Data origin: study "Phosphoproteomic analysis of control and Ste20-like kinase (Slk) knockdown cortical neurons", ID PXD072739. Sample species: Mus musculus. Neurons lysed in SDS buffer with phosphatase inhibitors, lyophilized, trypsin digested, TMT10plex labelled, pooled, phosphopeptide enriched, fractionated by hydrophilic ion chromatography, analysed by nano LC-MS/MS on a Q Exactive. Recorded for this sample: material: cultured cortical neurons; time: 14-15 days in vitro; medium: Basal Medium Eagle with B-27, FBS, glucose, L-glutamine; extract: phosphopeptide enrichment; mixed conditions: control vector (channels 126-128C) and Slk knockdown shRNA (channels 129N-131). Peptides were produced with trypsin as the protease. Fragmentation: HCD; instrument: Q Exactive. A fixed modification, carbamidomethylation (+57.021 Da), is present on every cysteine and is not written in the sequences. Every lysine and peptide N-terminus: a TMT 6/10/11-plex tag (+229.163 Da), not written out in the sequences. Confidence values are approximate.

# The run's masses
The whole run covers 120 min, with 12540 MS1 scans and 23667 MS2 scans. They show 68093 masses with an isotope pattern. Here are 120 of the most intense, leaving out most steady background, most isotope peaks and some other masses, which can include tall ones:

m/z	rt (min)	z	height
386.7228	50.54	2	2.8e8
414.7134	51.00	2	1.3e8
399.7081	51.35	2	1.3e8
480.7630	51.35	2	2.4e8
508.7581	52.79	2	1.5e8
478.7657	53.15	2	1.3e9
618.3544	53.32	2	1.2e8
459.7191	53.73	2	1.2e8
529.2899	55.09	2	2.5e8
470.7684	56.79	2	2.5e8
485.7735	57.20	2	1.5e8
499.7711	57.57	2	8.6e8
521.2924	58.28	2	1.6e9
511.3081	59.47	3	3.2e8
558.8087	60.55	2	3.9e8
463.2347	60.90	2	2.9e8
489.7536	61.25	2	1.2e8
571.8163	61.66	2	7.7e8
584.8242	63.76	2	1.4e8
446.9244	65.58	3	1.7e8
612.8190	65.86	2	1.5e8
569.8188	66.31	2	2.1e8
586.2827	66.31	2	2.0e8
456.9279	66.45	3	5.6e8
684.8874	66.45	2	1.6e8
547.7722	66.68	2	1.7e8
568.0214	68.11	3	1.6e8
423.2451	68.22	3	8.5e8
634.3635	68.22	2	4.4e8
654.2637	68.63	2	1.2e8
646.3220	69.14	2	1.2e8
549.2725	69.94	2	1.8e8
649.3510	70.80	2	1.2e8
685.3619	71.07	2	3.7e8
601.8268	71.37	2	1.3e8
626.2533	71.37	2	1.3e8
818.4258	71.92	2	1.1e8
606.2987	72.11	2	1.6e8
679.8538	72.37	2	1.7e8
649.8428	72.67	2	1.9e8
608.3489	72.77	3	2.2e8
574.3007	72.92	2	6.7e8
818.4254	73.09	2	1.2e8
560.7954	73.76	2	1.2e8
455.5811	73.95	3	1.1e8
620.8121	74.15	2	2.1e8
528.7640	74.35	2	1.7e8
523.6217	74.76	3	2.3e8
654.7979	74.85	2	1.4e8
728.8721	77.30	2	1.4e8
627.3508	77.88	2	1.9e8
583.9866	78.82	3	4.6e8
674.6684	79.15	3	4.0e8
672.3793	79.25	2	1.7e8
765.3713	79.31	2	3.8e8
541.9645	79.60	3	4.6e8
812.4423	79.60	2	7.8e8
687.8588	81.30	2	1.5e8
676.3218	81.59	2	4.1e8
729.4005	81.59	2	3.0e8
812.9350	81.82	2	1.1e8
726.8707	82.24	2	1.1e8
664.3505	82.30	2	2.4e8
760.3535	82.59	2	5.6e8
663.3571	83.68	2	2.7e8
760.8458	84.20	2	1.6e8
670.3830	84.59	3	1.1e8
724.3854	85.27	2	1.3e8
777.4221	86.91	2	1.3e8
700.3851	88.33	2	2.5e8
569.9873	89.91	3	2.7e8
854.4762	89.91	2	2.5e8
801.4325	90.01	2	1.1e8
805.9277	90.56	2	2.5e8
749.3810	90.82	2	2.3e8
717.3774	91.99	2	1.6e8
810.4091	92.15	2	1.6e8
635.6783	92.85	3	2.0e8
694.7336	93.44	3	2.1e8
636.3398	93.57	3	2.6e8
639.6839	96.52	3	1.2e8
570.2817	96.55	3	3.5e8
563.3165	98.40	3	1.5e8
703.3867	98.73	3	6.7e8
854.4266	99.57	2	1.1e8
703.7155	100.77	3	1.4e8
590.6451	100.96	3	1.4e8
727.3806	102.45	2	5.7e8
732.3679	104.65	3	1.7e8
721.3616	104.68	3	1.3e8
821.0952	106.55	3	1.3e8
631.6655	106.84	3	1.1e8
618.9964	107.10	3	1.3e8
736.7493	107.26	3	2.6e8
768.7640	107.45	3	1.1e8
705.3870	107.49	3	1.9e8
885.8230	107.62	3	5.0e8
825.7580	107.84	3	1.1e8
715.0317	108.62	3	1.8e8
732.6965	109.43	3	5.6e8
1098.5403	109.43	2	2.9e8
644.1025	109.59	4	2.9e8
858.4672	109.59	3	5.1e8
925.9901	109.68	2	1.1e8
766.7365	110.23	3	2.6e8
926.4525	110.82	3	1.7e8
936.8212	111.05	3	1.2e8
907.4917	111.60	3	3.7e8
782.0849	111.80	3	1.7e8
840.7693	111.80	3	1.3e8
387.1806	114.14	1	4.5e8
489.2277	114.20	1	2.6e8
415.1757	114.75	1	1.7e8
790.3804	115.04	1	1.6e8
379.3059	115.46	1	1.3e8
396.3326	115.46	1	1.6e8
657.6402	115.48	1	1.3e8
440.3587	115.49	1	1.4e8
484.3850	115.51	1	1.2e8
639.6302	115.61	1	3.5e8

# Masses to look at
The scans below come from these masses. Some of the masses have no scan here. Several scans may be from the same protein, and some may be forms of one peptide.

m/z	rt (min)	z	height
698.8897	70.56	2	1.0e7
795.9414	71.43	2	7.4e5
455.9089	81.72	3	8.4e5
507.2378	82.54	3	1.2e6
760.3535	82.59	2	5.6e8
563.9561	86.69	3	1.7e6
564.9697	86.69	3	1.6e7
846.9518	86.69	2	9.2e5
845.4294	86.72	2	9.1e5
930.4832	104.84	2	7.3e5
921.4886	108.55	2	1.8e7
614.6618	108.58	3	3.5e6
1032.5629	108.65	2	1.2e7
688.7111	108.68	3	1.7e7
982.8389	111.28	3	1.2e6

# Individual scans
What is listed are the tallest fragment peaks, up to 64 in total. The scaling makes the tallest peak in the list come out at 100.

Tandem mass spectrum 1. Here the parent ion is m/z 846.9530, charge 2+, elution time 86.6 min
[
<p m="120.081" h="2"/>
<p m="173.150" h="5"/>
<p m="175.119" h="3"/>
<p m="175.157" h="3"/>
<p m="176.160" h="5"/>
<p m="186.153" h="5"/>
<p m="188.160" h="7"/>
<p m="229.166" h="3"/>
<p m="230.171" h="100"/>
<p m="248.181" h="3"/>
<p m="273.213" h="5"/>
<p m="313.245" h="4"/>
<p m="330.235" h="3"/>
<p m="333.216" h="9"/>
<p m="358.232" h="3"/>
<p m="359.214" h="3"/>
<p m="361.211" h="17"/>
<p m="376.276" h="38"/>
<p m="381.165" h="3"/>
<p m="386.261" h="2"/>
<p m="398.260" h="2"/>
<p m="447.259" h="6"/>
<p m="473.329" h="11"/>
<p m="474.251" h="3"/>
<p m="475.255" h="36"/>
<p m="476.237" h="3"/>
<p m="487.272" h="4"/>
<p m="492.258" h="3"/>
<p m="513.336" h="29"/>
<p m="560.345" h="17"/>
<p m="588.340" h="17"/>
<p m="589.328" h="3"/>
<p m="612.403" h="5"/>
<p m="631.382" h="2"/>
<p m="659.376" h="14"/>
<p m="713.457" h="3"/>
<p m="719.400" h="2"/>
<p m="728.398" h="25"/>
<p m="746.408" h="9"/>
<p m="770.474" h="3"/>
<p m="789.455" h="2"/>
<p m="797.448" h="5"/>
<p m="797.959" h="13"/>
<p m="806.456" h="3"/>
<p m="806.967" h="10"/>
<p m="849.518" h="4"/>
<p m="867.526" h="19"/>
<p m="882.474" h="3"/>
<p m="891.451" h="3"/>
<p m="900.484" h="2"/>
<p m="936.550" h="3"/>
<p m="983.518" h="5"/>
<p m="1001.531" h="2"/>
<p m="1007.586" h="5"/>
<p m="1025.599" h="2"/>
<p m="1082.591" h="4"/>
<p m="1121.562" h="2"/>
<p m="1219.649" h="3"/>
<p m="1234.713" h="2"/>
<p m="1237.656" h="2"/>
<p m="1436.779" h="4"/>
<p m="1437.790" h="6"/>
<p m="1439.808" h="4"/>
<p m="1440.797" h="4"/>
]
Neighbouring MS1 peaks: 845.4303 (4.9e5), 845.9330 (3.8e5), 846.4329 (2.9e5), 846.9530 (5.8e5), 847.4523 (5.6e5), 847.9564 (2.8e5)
Putative peptide: MNIAS[+79.9663]PGTVHK
Match probability: 98%
Other candidates: -
Protein: SNF-related serine/threonine-protein kinase (Snrk, Q8VDU5)
Assignments: y1 +K = 376.28 | y2 +H = 513.34 | y3 +V = 612.40 | y4 +T = 713.46 | y5 +G = 770.47 | y6 +P = 867.53 | b1 +M = 361.21 | b2 +N = 475.26 | b3 +I = 588.34 | b4 +A = 659.38 | y6-18 = 849.52 | y7-98 = 936.55 | y8-98 = 1007.59 | y10-98 = 1234.71 | b5-98 = 728.40 | b7-98 = 882.47 | b8-98 = 983.52 | b9-98 = 1082.59 | b10-98 = 1219.65 | a1 = 333.22 | a2 = 447.26 | a3 = 560.35 | a4 = 631.38 | precursor-98^2+ = 797.96 | int PGTVH = 492.26 | cleaved tag = 230.17

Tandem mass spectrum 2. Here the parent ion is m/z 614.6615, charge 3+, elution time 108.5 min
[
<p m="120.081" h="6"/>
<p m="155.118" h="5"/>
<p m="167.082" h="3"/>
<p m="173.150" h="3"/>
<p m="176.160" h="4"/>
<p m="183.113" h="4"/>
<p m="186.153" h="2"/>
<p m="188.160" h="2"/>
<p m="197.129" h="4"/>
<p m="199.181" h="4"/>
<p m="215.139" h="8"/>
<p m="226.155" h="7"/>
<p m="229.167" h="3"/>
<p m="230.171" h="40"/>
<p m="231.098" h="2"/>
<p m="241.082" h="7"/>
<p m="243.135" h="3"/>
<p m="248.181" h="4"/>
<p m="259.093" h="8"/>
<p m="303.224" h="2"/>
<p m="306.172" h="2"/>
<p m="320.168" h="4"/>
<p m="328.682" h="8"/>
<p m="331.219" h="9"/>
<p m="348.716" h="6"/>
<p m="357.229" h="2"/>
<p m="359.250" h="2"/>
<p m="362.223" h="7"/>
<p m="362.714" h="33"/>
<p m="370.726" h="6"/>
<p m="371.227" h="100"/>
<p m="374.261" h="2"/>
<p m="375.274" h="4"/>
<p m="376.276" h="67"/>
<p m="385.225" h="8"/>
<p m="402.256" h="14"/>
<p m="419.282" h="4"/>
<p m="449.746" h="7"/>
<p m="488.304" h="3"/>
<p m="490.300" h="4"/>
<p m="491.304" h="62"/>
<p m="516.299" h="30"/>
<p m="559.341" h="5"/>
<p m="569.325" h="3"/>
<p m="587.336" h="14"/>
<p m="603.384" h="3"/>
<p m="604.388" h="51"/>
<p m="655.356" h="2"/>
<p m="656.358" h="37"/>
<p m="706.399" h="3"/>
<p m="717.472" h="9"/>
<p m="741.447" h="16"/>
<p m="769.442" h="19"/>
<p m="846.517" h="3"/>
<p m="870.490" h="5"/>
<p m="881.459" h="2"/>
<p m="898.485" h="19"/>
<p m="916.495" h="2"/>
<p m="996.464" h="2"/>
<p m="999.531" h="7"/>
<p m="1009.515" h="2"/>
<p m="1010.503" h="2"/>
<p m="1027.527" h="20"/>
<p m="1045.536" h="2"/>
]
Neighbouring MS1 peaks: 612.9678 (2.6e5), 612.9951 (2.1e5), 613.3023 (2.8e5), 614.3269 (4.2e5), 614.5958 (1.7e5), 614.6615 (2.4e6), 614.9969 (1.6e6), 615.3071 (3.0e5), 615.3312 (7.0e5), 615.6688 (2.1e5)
Putative peptide: TANAS[+79.9663]LEEIIDK
Match probability: 99%
Other candidates: -
Protein: Intermembrane lipid transfer protein VPS13C (Vps13c, Q8BX70)
Assignments: y1 +K = 376.28 | y2 +D = 491.30 | y3 +I = 604.39 | y4 +I = 717.47 | y5 +E = 846.52 | b1 +T = 331.22 | b2 +A = 402.26 | b3 +N = 516.30 | b4 +A = 587.34 | b7 +S[+79.9663]LE = 996.46 | y1-17 = 359.25 | b4-18 = 569.33 | b5-98 = 656.36 | b6-98 = 769.44 | b7-98 = 898.49 | b8-98 = 1027.53 | a1 = 303.22 | a2 = 374.26 | a3 = 488.30 | a4 = 559.34 | int LE-28 = 215.14 | int EE-28 = 231.10 | int EE-18 = 241.08 | int LE = 243.14 | int EE = 259.09 | cleaved tag = 230.17

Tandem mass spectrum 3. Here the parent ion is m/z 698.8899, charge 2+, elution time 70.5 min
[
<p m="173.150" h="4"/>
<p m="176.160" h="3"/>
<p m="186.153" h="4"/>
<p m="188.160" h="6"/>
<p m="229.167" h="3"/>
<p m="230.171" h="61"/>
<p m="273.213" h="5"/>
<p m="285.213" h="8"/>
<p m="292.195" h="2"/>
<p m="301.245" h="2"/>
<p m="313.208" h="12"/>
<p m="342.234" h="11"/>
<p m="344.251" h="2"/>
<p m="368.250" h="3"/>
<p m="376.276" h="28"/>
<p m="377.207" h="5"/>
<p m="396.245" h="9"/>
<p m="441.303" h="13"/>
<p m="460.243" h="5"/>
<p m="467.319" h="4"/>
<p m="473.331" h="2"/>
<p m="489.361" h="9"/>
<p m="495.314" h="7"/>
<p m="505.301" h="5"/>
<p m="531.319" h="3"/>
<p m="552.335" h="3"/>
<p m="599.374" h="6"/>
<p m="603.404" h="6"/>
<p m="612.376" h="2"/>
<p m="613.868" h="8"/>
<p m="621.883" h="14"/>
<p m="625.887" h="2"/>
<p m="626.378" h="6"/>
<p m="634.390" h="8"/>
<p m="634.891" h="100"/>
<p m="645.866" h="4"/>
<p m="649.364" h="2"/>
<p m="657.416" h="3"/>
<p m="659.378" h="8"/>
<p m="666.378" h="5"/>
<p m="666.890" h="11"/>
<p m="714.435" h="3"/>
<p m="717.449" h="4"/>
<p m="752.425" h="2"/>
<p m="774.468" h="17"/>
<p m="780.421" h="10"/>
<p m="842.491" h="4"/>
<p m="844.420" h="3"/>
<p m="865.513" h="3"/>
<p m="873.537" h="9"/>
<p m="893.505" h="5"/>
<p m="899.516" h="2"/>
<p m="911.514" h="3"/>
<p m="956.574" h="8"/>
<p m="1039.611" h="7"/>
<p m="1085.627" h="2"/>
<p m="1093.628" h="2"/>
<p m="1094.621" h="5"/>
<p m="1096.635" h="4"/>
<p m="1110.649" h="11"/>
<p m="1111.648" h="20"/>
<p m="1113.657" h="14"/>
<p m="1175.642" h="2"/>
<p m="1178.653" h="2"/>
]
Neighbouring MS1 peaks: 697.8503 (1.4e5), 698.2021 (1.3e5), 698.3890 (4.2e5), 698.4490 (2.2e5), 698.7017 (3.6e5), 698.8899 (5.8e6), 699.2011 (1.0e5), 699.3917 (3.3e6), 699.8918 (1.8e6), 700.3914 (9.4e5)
Putative peptide: M[+15.9949]M[+15.9949]VGNNLK
Match probability: 90%
Other candidates: -
Protein: Calcineurin subunit B type 1 (Ppp3r1, Q63810) (or a close relative)
Assignments: y1 +K = 376.28 | y2 +L = 489.36 | y3 +N = 603.40 | y4 +N = 717.45 | y5 +G = 774.47 | y6 +V = 873.54 | b1 +M[+15.9949] = 377.21 | y7-64 = 956.57 | b2-64 = 460.24 | b6-64 = 844.42 | precursor-64^2+ = 666.89 | cleaved tag = 230.17

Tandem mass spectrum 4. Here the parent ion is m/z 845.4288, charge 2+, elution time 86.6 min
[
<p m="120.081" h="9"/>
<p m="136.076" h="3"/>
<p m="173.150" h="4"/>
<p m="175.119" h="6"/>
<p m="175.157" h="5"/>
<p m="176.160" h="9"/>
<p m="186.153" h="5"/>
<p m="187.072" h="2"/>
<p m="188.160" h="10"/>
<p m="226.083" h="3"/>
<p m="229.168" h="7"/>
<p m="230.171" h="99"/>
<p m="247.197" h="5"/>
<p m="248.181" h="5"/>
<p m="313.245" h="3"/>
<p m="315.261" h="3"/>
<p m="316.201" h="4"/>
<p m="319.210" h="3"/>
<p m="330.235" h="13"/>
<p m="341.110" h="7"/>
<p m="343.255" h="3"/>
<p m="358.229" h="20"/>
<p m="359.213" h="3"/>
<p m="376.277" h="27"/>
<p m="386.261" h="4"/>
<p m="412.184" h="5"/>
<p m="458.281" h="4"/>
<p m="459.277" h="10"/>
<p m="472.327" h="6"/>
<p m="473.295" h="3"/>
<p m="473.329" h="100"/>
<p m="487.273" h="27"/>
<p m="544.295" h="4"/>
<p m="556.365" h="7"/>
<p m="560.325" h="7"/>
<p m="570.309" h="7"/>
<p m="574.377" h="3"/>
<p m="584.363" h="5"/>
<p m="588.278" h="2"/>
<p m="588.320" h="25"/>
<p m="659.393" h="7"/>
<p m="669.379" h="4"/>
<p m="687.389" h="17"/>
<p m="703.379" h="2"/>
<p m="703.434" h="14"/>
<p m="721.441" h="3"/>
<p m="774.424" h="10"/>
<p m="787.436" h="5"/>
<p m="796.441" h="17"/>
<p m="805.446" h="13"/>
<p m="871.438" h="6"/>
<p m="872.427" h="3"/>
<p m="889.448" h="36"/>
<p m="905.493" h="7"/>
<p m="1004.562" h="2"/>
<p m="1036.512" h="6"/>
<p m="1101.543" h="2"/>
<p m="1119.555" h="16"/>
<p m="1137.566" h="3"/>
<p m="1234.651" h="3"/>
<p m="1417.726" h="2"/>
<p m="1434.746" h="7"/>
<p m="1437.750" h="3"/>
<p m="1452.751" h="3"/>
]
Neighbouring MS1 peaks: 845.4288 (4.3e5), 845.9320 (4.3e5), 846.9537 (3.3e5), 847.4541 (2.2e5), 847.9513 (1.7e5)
Putative peptide: QETVSDFT[+79.9663]PK
Match probability: 99%
Other candidates: -
Protein: Pre-mRNA-processing factor 40 homolog A (Prpf40a, Q9R1C7)
Assignments: y1 +K = 376.28 | y2 +P = 473.33 | b1 +Q = 358.23 | b2 +E = 487.27 | b3 +T = 588.32 | b4 +V = 687.39 | b5 +S = 774.42 | b6 +D = 889.45 | b7 +F = 1036.51 | y3-98 = 556.37 | y4-98 = 703.43 | y6-98 = 905.49 | y7-98 = 1004.56 | y9-98 = 1234.65 | b3-18 = 570.31 | b4-18 = 669.38 | b6-18 = 871.44 | b6-17 = 872.43 | b8-98 = 1119.56 | a1 = 330.24 | a2 = 459.28 | a3 = 560.33 | a4 = 659.39 | precursor-98^2+ = 796.44 | immonium F = 120.08 | cleaved tag = 230.17

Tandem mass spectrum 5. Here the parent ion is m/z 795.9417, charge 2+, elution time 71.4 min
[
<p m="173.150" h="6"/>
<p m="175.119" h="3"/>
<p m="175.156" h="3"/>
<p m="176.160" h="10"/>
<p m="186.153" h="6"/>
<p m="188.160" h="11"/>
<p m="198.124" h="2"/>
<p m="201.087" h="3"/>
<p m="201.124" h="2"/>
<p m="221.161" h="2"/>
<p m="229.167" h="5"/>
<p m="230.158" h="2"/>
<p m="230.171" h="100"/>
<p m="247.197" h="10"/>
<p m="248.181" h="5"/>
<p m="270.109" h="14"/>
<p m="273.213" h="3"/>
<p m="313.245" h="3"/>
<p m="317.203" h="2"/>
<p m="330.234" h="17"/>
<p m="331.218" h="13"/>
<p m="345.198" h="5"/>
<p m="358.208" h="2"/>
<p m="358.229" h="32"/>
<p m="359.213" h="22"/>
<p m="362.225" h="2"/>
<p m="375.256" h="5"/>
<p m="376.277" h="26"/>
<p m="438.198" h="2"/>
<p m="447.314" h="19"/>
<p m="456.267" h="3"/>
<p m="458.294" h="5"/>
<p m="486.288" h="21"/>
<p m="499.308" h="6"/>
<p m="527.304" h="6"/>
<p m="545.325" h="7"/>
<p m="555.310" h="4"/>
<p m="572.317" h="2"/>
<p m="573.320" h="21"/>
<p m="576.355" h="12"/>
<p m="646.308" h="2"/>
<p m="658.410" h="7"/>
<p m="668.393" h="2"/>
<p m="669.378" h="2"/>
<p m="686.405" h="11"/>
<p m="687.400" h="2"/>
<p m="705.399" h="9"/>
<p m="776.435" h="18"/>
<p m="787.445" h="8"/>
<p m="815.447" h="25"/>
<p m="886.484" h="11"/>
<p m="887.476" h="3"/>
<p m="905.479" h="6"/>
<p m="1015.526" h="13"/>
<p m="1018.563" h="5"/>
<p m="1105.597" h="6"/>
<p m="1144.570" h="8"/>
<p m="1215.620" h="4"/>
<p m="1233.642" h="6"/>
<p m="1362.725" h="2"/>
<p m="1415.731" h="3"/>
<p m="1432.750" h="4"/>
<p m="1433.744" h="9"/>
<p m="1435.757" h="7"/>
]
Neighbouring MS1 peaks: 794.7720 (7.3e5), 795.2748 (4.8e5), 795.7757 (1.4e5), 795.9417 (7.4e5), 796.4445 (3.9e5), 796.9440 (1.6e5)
Putative peptide: QQSLEAEEAK
Match probability: 99%
Other candidates: -
Protein: Drebrin (Dbn1, Q9QXS6)
Assignments: y1 +K = 376.28 | y2 +A = 447.31 | y3 +E = 576.36 | y4 +E = 705.40 | y5 +A = 776.44 | y6 +E = 905.48 | y7 +L = 1018.56 | y8 +S = 1105.60 | b1 +Q = 358.23 | b2 +Q = 486.29 | b3 +S = 573.32 | b4 +L = 686.41 | b5 +E = 815.45 | b6 +A = 886.48 | b7 +E = 1015.53 | b8 +E = 1144.57 | y6-18 = 887.48 | b3-18 = 555.31 | b4-18 = 668.39 | b4-17 = 669.38 | a1 = 330.23 | a2 = 458.29 | a3 = 545.33 | a4 = 658.41 | int EA = 201.09 | int SL = 201.12 | cleaved tag = 230.17

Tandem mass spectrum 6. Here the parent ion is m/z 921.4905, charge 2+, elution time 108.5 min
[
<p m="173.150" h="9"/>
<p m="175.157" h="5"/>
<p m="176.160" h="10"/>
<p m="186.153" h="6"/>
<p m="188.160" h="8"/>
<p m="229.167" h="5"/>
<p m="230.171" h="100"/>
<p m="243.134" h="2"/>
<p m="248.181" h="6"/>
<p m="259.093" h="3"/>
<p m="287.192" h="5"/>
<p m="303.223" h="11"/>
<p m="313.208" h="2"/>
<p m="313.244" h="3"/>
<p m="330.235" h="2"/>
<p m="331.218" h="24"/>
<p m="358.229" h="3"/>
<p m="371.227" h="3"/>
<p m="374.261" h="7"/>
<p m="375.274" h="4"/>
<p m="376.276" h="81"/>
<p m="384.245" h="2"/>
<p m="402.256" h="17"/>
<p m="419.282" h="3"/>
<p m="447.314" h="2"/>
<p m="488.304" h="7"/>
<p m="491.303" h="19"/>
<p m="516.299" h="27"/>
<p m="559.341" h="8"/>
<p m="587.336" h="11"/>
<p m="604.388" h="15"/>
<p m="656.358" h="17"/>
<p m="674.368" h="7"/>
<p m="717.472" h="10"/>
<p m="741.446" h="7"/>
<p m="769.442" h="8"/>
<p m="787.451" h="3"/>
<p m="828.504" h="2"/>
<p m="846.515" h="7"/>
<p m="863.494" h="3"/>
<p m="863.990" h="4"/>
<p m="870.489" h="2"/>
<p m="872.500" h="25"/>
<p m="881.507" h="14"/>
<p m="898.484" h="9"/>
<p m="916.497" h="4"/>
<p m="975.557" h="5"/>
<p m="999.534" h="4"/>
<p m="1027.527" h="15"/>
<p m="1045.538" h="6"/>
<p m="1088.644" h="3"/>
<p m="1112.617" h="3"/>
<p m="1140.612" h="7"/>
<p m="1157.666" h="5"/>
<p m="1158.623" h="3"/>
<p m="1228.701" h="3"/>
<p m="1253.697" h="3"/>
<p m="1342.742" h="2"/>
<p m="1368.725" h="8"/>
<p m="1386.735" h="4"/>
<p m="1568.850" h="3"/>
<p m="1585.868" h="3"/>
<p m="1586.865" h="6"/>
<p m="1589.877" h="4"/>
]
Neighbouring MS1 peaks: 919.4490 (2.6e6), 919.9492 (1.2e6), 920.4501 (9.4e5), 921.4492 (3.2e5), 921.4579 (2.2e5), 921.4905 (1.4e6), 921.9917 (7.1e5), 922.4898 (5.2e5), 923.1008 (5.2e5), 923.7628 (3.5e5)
Same neutral mass as scan 2, in a different charge state and at about the same time. The peaks in common include scan 2's b2, b3, b4, y1, y2, y3, y4 and y5.
Putative peptide: TANAS[+79.9663]LEEIIDK
Match probability: 99%
Other candidates: -
Protein: Intermembrane lipid transfer protein VPS13C (Vps13c, Q8BX70)
Assignments: y1 +K = 376.28 | y2 +D = 491.30 | y3 +I = 604.39 | y4 +I = 717.47 | y5 +E = 846.52 | y6 +E = 975.56 | y7 +L = 1088.64 | b1 +T = 331.22 | b2 +A = 402.26 | b3 +N = 516.30 | b4 +A = 587.34 | y5-18 = 828.50 | y8-98 = 1157.67 | y9-98 = 1228.70 | y10-98 = 1342.74 | b2-18 = 384.25 | b5-98 = 656.36 | b6-98 = 769.44 | b7-98 = 898.48 | b8-98 = 1027.53 | b9-98 = 1140.61 | b10-98 = 1253.70 | b11-98 = 1368.73 | a1 = 303.22 | a2 = 374.26 | a3 = 488.30 | a4 = 559.34 | precursor-98^2+ = 872.50 | int LE = 243.13 | int EE = 259.09 | cleaved tag = 230.17

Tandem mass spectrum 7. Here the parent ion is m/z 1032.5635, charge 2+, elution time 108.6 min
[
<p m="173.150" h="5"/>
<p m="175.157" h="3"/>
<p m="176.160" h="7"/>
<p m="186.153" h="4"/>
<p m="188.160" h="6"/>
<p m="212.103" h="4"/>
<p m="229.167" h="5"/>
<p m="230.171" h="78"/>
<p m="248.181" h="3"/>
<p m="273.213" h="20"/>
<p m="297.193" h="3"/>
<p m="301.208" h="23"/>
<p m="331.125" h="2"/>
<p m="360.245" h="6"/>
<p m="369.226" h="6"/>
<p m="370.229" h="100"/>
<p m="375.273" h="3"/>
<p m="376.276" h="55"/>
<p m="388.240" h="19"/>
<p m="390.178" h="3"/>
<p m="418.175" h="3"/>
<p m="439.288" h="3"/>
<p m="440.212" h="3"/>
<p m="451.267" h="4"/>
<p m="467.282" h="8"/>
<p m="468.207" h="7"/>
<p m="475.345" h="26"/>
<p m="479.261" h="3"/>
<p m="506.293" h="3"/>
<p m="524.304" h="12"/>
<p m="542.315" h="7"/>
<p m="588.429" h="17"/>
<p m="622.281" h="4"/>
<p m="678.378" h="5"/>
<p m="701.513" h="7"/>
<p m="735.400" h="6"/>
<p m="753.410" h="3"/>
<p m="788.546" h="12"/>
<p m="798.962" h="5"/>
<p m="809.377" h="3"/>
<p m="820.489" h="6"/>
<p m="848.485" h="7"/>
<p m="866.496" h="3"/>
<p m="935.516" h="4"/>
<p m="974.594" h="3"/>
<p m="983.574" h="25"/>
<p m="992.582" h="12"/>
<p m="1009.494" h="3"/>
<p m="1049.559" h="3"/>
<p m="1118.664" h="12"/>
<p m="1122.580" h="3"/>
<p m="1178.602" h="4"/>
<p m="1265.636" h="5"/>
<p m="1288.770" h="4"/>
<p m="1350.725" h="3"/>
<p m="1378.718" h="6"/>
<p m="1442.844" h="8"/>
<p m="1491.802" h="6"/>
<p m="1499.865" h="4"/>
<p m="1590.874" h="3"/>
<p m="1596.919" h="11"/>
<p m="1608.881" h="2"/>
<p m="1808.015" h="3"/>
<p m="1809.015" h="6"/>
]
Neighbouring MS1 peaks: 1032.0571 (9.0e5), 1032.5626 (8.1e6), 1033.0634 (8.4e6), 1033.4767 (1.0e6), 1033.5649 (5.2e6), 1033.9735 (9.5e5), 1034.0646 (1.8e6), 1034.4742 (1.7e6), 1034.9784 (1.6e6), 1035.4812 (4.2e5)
Putative peptide: AS[+79.9663]PGPGGLSGGESLLVK
Match probability: 99%
Other candidates: -
Protein: Striatin-4 (Strn4, P58404)
Assignments: y1 +K = 376.28 | y2 +V = 475.35 | y3 +L = 588.43 | y4 +L = 701.51 | y5 +S = 788.55 | y9 = 1118.66 | y11 +GL = 1288.77 | y13 +PG = 1442.84 | y14 +G = 1499.87 | y15 +P = 1596.92 | y15^2+ = 798.96 | b1 +A = 301.21 | b2 +S[+79.9663] = 468.21 | b4 +PG = 622.28 | b2-98 = 370.23 | b3-98 = 467.28 | b4-98 = 524.30 | b6-98 = 678.38 | b7-98 = 735.40 | b8-98 = 848.49 | b9-98 = 935.52 | b11-98 = 1049.56 | b12-98 = 1178.60 | b13-98 = 1265.64 | b14-98 = 1378.72 | b15-98 = 1491.80 | b16-98 = 1590.87 | a1 = 273.21 | a2 = 440.21 | precursor-98^2+ = 983.57 | int GPG = 212.10 | int SGGE = 331.13 | int PGPGGL = 479.26 | cleaved tag = 230.17

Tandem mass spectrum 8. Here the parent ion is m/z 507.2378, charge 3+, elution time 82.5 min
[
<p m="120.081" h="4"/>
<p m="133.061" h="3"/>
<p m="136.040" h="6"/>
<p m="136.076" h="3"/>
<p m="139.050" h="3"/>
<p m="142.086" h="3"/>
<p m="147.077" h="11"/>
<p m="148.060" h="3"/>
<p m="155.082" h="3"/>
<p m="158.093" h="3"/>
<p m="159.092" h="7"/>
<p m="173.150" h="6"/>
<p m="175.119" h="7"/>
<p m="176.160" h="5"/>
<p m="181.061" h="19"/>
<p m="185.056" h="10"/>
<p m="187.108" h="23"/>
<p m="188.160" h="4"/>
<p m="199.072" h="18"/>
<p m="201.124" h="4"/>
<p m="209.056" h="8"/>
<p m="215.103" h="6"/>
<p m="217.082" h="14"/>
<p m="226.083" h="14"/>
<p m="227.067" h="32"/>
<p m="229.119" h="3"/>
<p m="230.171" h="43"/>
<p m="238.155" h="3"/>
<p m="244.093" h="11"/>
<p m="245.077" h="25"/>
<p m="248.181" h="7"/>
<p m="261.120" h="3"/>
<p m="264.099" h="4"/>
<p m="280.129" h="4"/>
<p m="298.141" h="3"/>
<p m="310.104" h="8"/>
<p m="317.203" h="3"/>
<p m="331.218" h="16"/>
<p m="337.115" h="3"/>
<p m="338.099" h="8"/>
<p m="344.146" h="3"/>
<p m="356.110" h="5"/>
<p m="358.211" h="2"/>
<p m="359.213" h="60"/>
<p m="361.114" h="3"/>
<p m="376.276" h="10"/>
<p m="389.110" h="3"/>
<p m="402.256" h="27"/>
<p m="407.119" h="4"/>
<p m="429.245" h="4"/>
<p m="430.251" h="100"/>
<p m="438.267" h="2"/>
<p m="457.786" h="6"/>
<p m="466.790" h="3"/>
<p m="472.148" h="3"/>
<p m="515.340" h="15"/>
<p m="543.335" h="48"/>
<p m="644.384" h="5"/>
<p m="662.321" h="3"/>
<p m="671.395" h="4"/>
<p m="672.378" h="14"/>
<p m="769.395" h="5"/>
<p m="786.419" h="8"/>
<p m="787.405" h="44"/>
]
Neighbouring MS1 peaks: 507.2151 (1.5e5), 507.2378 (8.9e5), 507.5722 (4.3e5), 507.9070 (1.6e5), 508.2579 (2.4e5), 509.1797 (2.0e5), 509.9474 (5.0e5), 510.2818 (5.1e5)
Putative peptide: EALQ[+0.9840]DVEDENQ
Match probability: 95%
Other candidates: -
Protein: 14-3-3 protein epsilon (Ywhae, P62259)
Assignments: y1 +Q = 147.08 | y2 +N = 261.12 | b1 +E = 359.21 | b2 +A = 430.25 | b3 +L = 543.34 | b4 +Q[+0.9840] = 672.38 | b5 +D = 787.41 | y2-17 = 244.09 | b5-18 = 769.40 | a1 = 331.22 | a2 = 402.26 | a3 = 515.34 | a4 = 644.38 | int DV-28 = 187.11 | int VE-28 = 201.12 | int DV = 215.10 | int Q[+0.9840]D-28 = 217.08 | int VE = 229.12 | int Q[+0.9840]D = 245.08 | int Q[+0.9840]DV = 344.15 | cleaved tag = 230.17

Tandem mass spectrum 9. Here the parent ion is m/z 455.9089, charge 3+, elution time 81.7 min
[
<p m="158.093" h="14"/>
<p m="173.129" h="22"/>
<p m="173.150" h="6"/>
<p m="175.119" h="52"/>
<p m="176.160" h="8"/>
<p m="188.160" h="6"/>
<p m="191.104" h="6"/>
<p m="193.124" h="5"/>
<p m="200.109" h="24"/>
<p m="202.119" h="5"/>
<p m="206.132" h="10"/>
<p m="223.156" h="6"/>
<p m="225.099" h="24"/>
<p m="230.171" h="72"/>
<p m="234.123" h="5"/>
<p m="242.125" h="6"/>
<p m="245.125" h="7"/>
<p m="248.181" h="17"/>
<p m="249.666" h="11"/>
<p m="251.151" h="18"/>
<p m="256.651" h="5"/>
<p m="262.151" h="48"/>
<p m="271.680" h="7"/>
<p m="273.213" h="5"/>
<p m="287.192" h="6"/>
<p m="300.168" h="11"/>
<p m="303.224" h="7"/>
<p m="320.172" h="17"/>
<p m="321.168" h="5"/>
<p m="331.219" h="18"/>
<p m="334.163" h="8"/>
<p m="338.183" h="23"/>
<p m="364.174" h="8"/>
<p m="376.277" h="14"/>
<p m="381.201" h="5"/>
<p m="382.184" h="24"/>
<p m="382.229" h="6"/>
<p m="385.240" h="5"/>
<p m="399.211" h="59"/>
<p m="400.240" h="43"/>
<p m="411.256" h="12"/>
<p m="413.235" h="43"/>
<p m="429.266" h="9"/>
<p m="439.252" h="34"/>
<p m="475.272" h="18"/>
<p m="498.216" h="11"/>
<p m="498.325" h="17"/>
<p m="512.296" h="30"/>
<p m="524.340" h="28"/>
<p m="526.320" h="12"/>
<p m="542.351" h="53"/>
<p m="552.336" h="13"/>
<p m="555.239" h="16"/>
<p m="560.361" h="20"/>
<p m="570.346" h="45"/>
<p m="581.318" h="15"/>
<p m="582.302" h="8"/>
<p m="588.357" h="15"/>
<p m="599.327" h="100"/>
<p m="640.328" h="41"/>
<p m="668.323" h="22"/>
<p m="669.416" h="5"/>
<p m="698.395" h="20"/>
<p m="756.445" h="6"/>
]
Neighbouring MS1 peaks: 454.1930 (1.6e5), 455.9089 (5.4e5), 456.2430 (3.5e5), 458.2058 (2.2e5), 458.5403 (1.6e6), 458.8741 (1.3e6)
Putative peptide: TS[+79.9663]GLVSLHSR
Match probability: 95%
Other candidates: -
Protein: cGMP-dependent protein kinase 2 (Prkg2, Q61410)
Assignments: y1 +R = 175.12 | y2 +S = 262.15 | y3 +H = 399.21 | y3^2+ = 200.11 | y4 +L = 512.30 | y4^2+ = 256.65 | y5 +S = 599.33 | y5^2+ = 300.17 | y6 +V = 698.40 | b1 +T = 331.22 | b2 +S[+79.9663] = 498.22 | b3 +G = 555.24 | b4 +L = 668.32 | y1-17 = 158.09 | y2-17 = 245.13 | y3-18 = 381.20 | y3-17 = 382.18 | y3-18^2+ = 191.10 | y5-18 = 581.32 | y5-17 = 582.30 | b2-98 = 400.24 | b4-98 = 570.35 | b5-98 = 669.42 | b6-98 = 756.45 | a1 = 303.22 | a4 = 640.33 | int LH-28 = 223.16 | int HS = 225.10 | int LH = 251.15 | int SLH-18 = 320.17 | int SLH = 338.18 | cleaved tag = 230.17

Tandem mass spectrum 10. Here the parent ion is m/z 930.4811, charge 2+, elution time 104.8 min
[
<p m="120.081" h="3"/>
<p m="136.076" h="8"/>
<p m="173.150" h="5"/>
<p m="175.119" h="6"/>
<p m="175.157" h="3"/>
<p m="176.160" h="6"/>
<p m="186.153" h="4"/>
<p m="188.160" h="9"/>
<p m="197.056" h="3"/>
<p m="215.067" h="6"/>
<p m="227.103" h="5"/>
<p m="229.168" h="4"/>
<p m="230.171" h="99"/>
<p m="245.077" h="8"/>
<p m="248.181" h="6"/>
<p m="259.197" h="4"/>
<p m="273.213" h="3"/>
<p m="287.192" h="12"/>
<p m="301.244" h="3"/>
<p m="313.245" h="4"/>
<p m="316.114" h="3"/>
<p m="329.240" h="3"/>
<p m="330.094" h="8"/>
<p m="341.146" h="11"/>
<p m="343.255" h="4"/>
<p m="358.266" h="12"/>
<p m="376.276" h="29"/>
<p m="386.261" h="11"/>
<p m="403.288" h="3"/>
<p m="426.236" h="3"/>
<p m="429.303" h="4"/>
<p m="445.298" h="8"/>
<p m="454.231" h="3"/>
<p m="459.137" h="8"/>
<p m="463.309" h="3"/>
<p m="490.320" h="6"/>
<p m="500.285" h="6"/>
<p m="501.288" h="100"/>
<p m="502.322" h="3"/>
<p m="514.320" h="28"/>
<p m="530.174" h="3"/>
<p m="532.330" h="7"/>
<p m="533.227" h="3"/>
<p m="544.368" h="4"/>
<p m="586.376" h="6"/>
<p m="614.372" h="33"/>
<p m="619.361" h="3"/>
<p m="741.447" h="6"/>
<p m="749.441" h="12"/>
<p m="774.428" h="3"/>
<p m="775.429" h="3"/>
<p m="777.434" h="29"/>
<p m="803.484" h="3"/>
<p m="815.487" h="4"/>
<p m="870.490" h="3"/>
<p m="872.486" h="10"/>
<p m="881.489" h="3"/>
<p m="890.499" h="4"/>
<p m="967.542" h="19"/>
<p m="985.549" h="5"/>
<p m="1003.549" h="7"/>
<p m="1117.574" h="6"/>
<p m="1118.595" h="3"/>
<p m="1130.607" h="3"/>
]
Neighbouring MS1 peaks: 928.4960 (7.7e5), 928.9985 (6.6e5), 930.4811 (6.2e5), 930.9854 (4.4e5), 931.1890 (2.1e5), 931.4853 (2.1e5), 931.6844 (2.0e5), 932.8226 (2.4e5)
Putative peptide: GVDIYPENLS[+79.9663]SK
Match probability: 75%
Other candidates: GVDIYPENLSS[+79.9663]K [25%]
Protein: Synaptotagmin-4 (Syt4, P40749)
Assignments for the leading candidate: y1 +K = 376.28 | y2 +S = 463.31 | b1 +G = 287.19 | b2 +V = 386.26 | b3 +D = 501.29 | b4 +I = 614.37 | b5 +Y = 777.43 | b8 +PEN = 1117.57 | y2-18 = 445.30 | y3-98 = 532.33 | y7-98 = 985.55 | a1 = 259.20 | a2 = 358.27 | a4 = 586.38 | a5 = 749.44 | precursor-98^2+ = 881.49 | int PE = 227.10 | int PEN = 341.15 | int PENL = 454.23 | immonium Y = 136.08 | cleaved tag = 230.17

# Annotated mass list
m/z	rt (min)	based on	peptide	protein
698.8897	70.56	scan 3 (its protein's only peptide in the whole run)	M[+15.9949]M[+15.9949]VGNNLK	Ppp3r1 (or a close relative) (rests on one peptide)
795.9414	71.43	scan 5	QQSLEAEEAK	Dbn1
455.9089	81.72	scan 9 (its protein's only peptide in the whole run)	TS[+79.9663]GLVSLHSR	Prkg2 (rests on one peptide)
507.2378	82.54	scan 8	EALQ[+0.9840]DVEDENQ	Ywhae
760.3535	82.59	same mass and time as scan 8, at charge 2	EALQ[+0.9840]DVEDENQ	Ywhae
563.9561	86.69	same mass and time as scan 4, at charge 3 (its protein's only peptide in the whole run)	QETVSDFT[+79.9663]PK	Prpf40a (rests on one peptide)
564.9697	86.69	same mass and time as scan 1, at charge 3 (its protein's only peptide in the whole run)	MNIAS[+79.9663]PGTVHK	Snrk (rests on one peptide)
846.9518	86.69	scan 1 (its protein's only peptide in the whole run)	MNIAS[+79.9663]PGTVHK	Snrk (rests on one peptide)
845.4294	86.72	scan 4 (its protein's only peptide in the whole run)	QETVSDFT[+79.9663]PK	Prpf40a (rests on one peptide)
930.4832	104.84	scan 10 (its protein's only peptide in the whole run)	GVDIYPENLS[+79.9663]SK (site uncertain)	Syt4 (rests on one peptide)
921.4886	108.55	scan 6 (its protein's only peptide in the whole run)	TANAS[+79.9663]LEEIIDK	Vps13c (rests on one peptide)
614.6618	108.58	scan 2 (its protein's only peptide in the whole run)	TANAS[+79.9663]LEEIIDK	Vps13c (rests on one peptide)
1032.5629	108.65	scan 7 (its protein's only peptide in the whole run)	AS[+79.9663]PGPGGLSGGESLLVK	Strn4 (rests on one peptide)
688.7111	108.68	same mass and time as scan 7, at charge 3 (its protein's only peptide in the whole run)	AS[+79.9663]PGPGGLSGGESLLVK	Strn4 (rests on one peptide)
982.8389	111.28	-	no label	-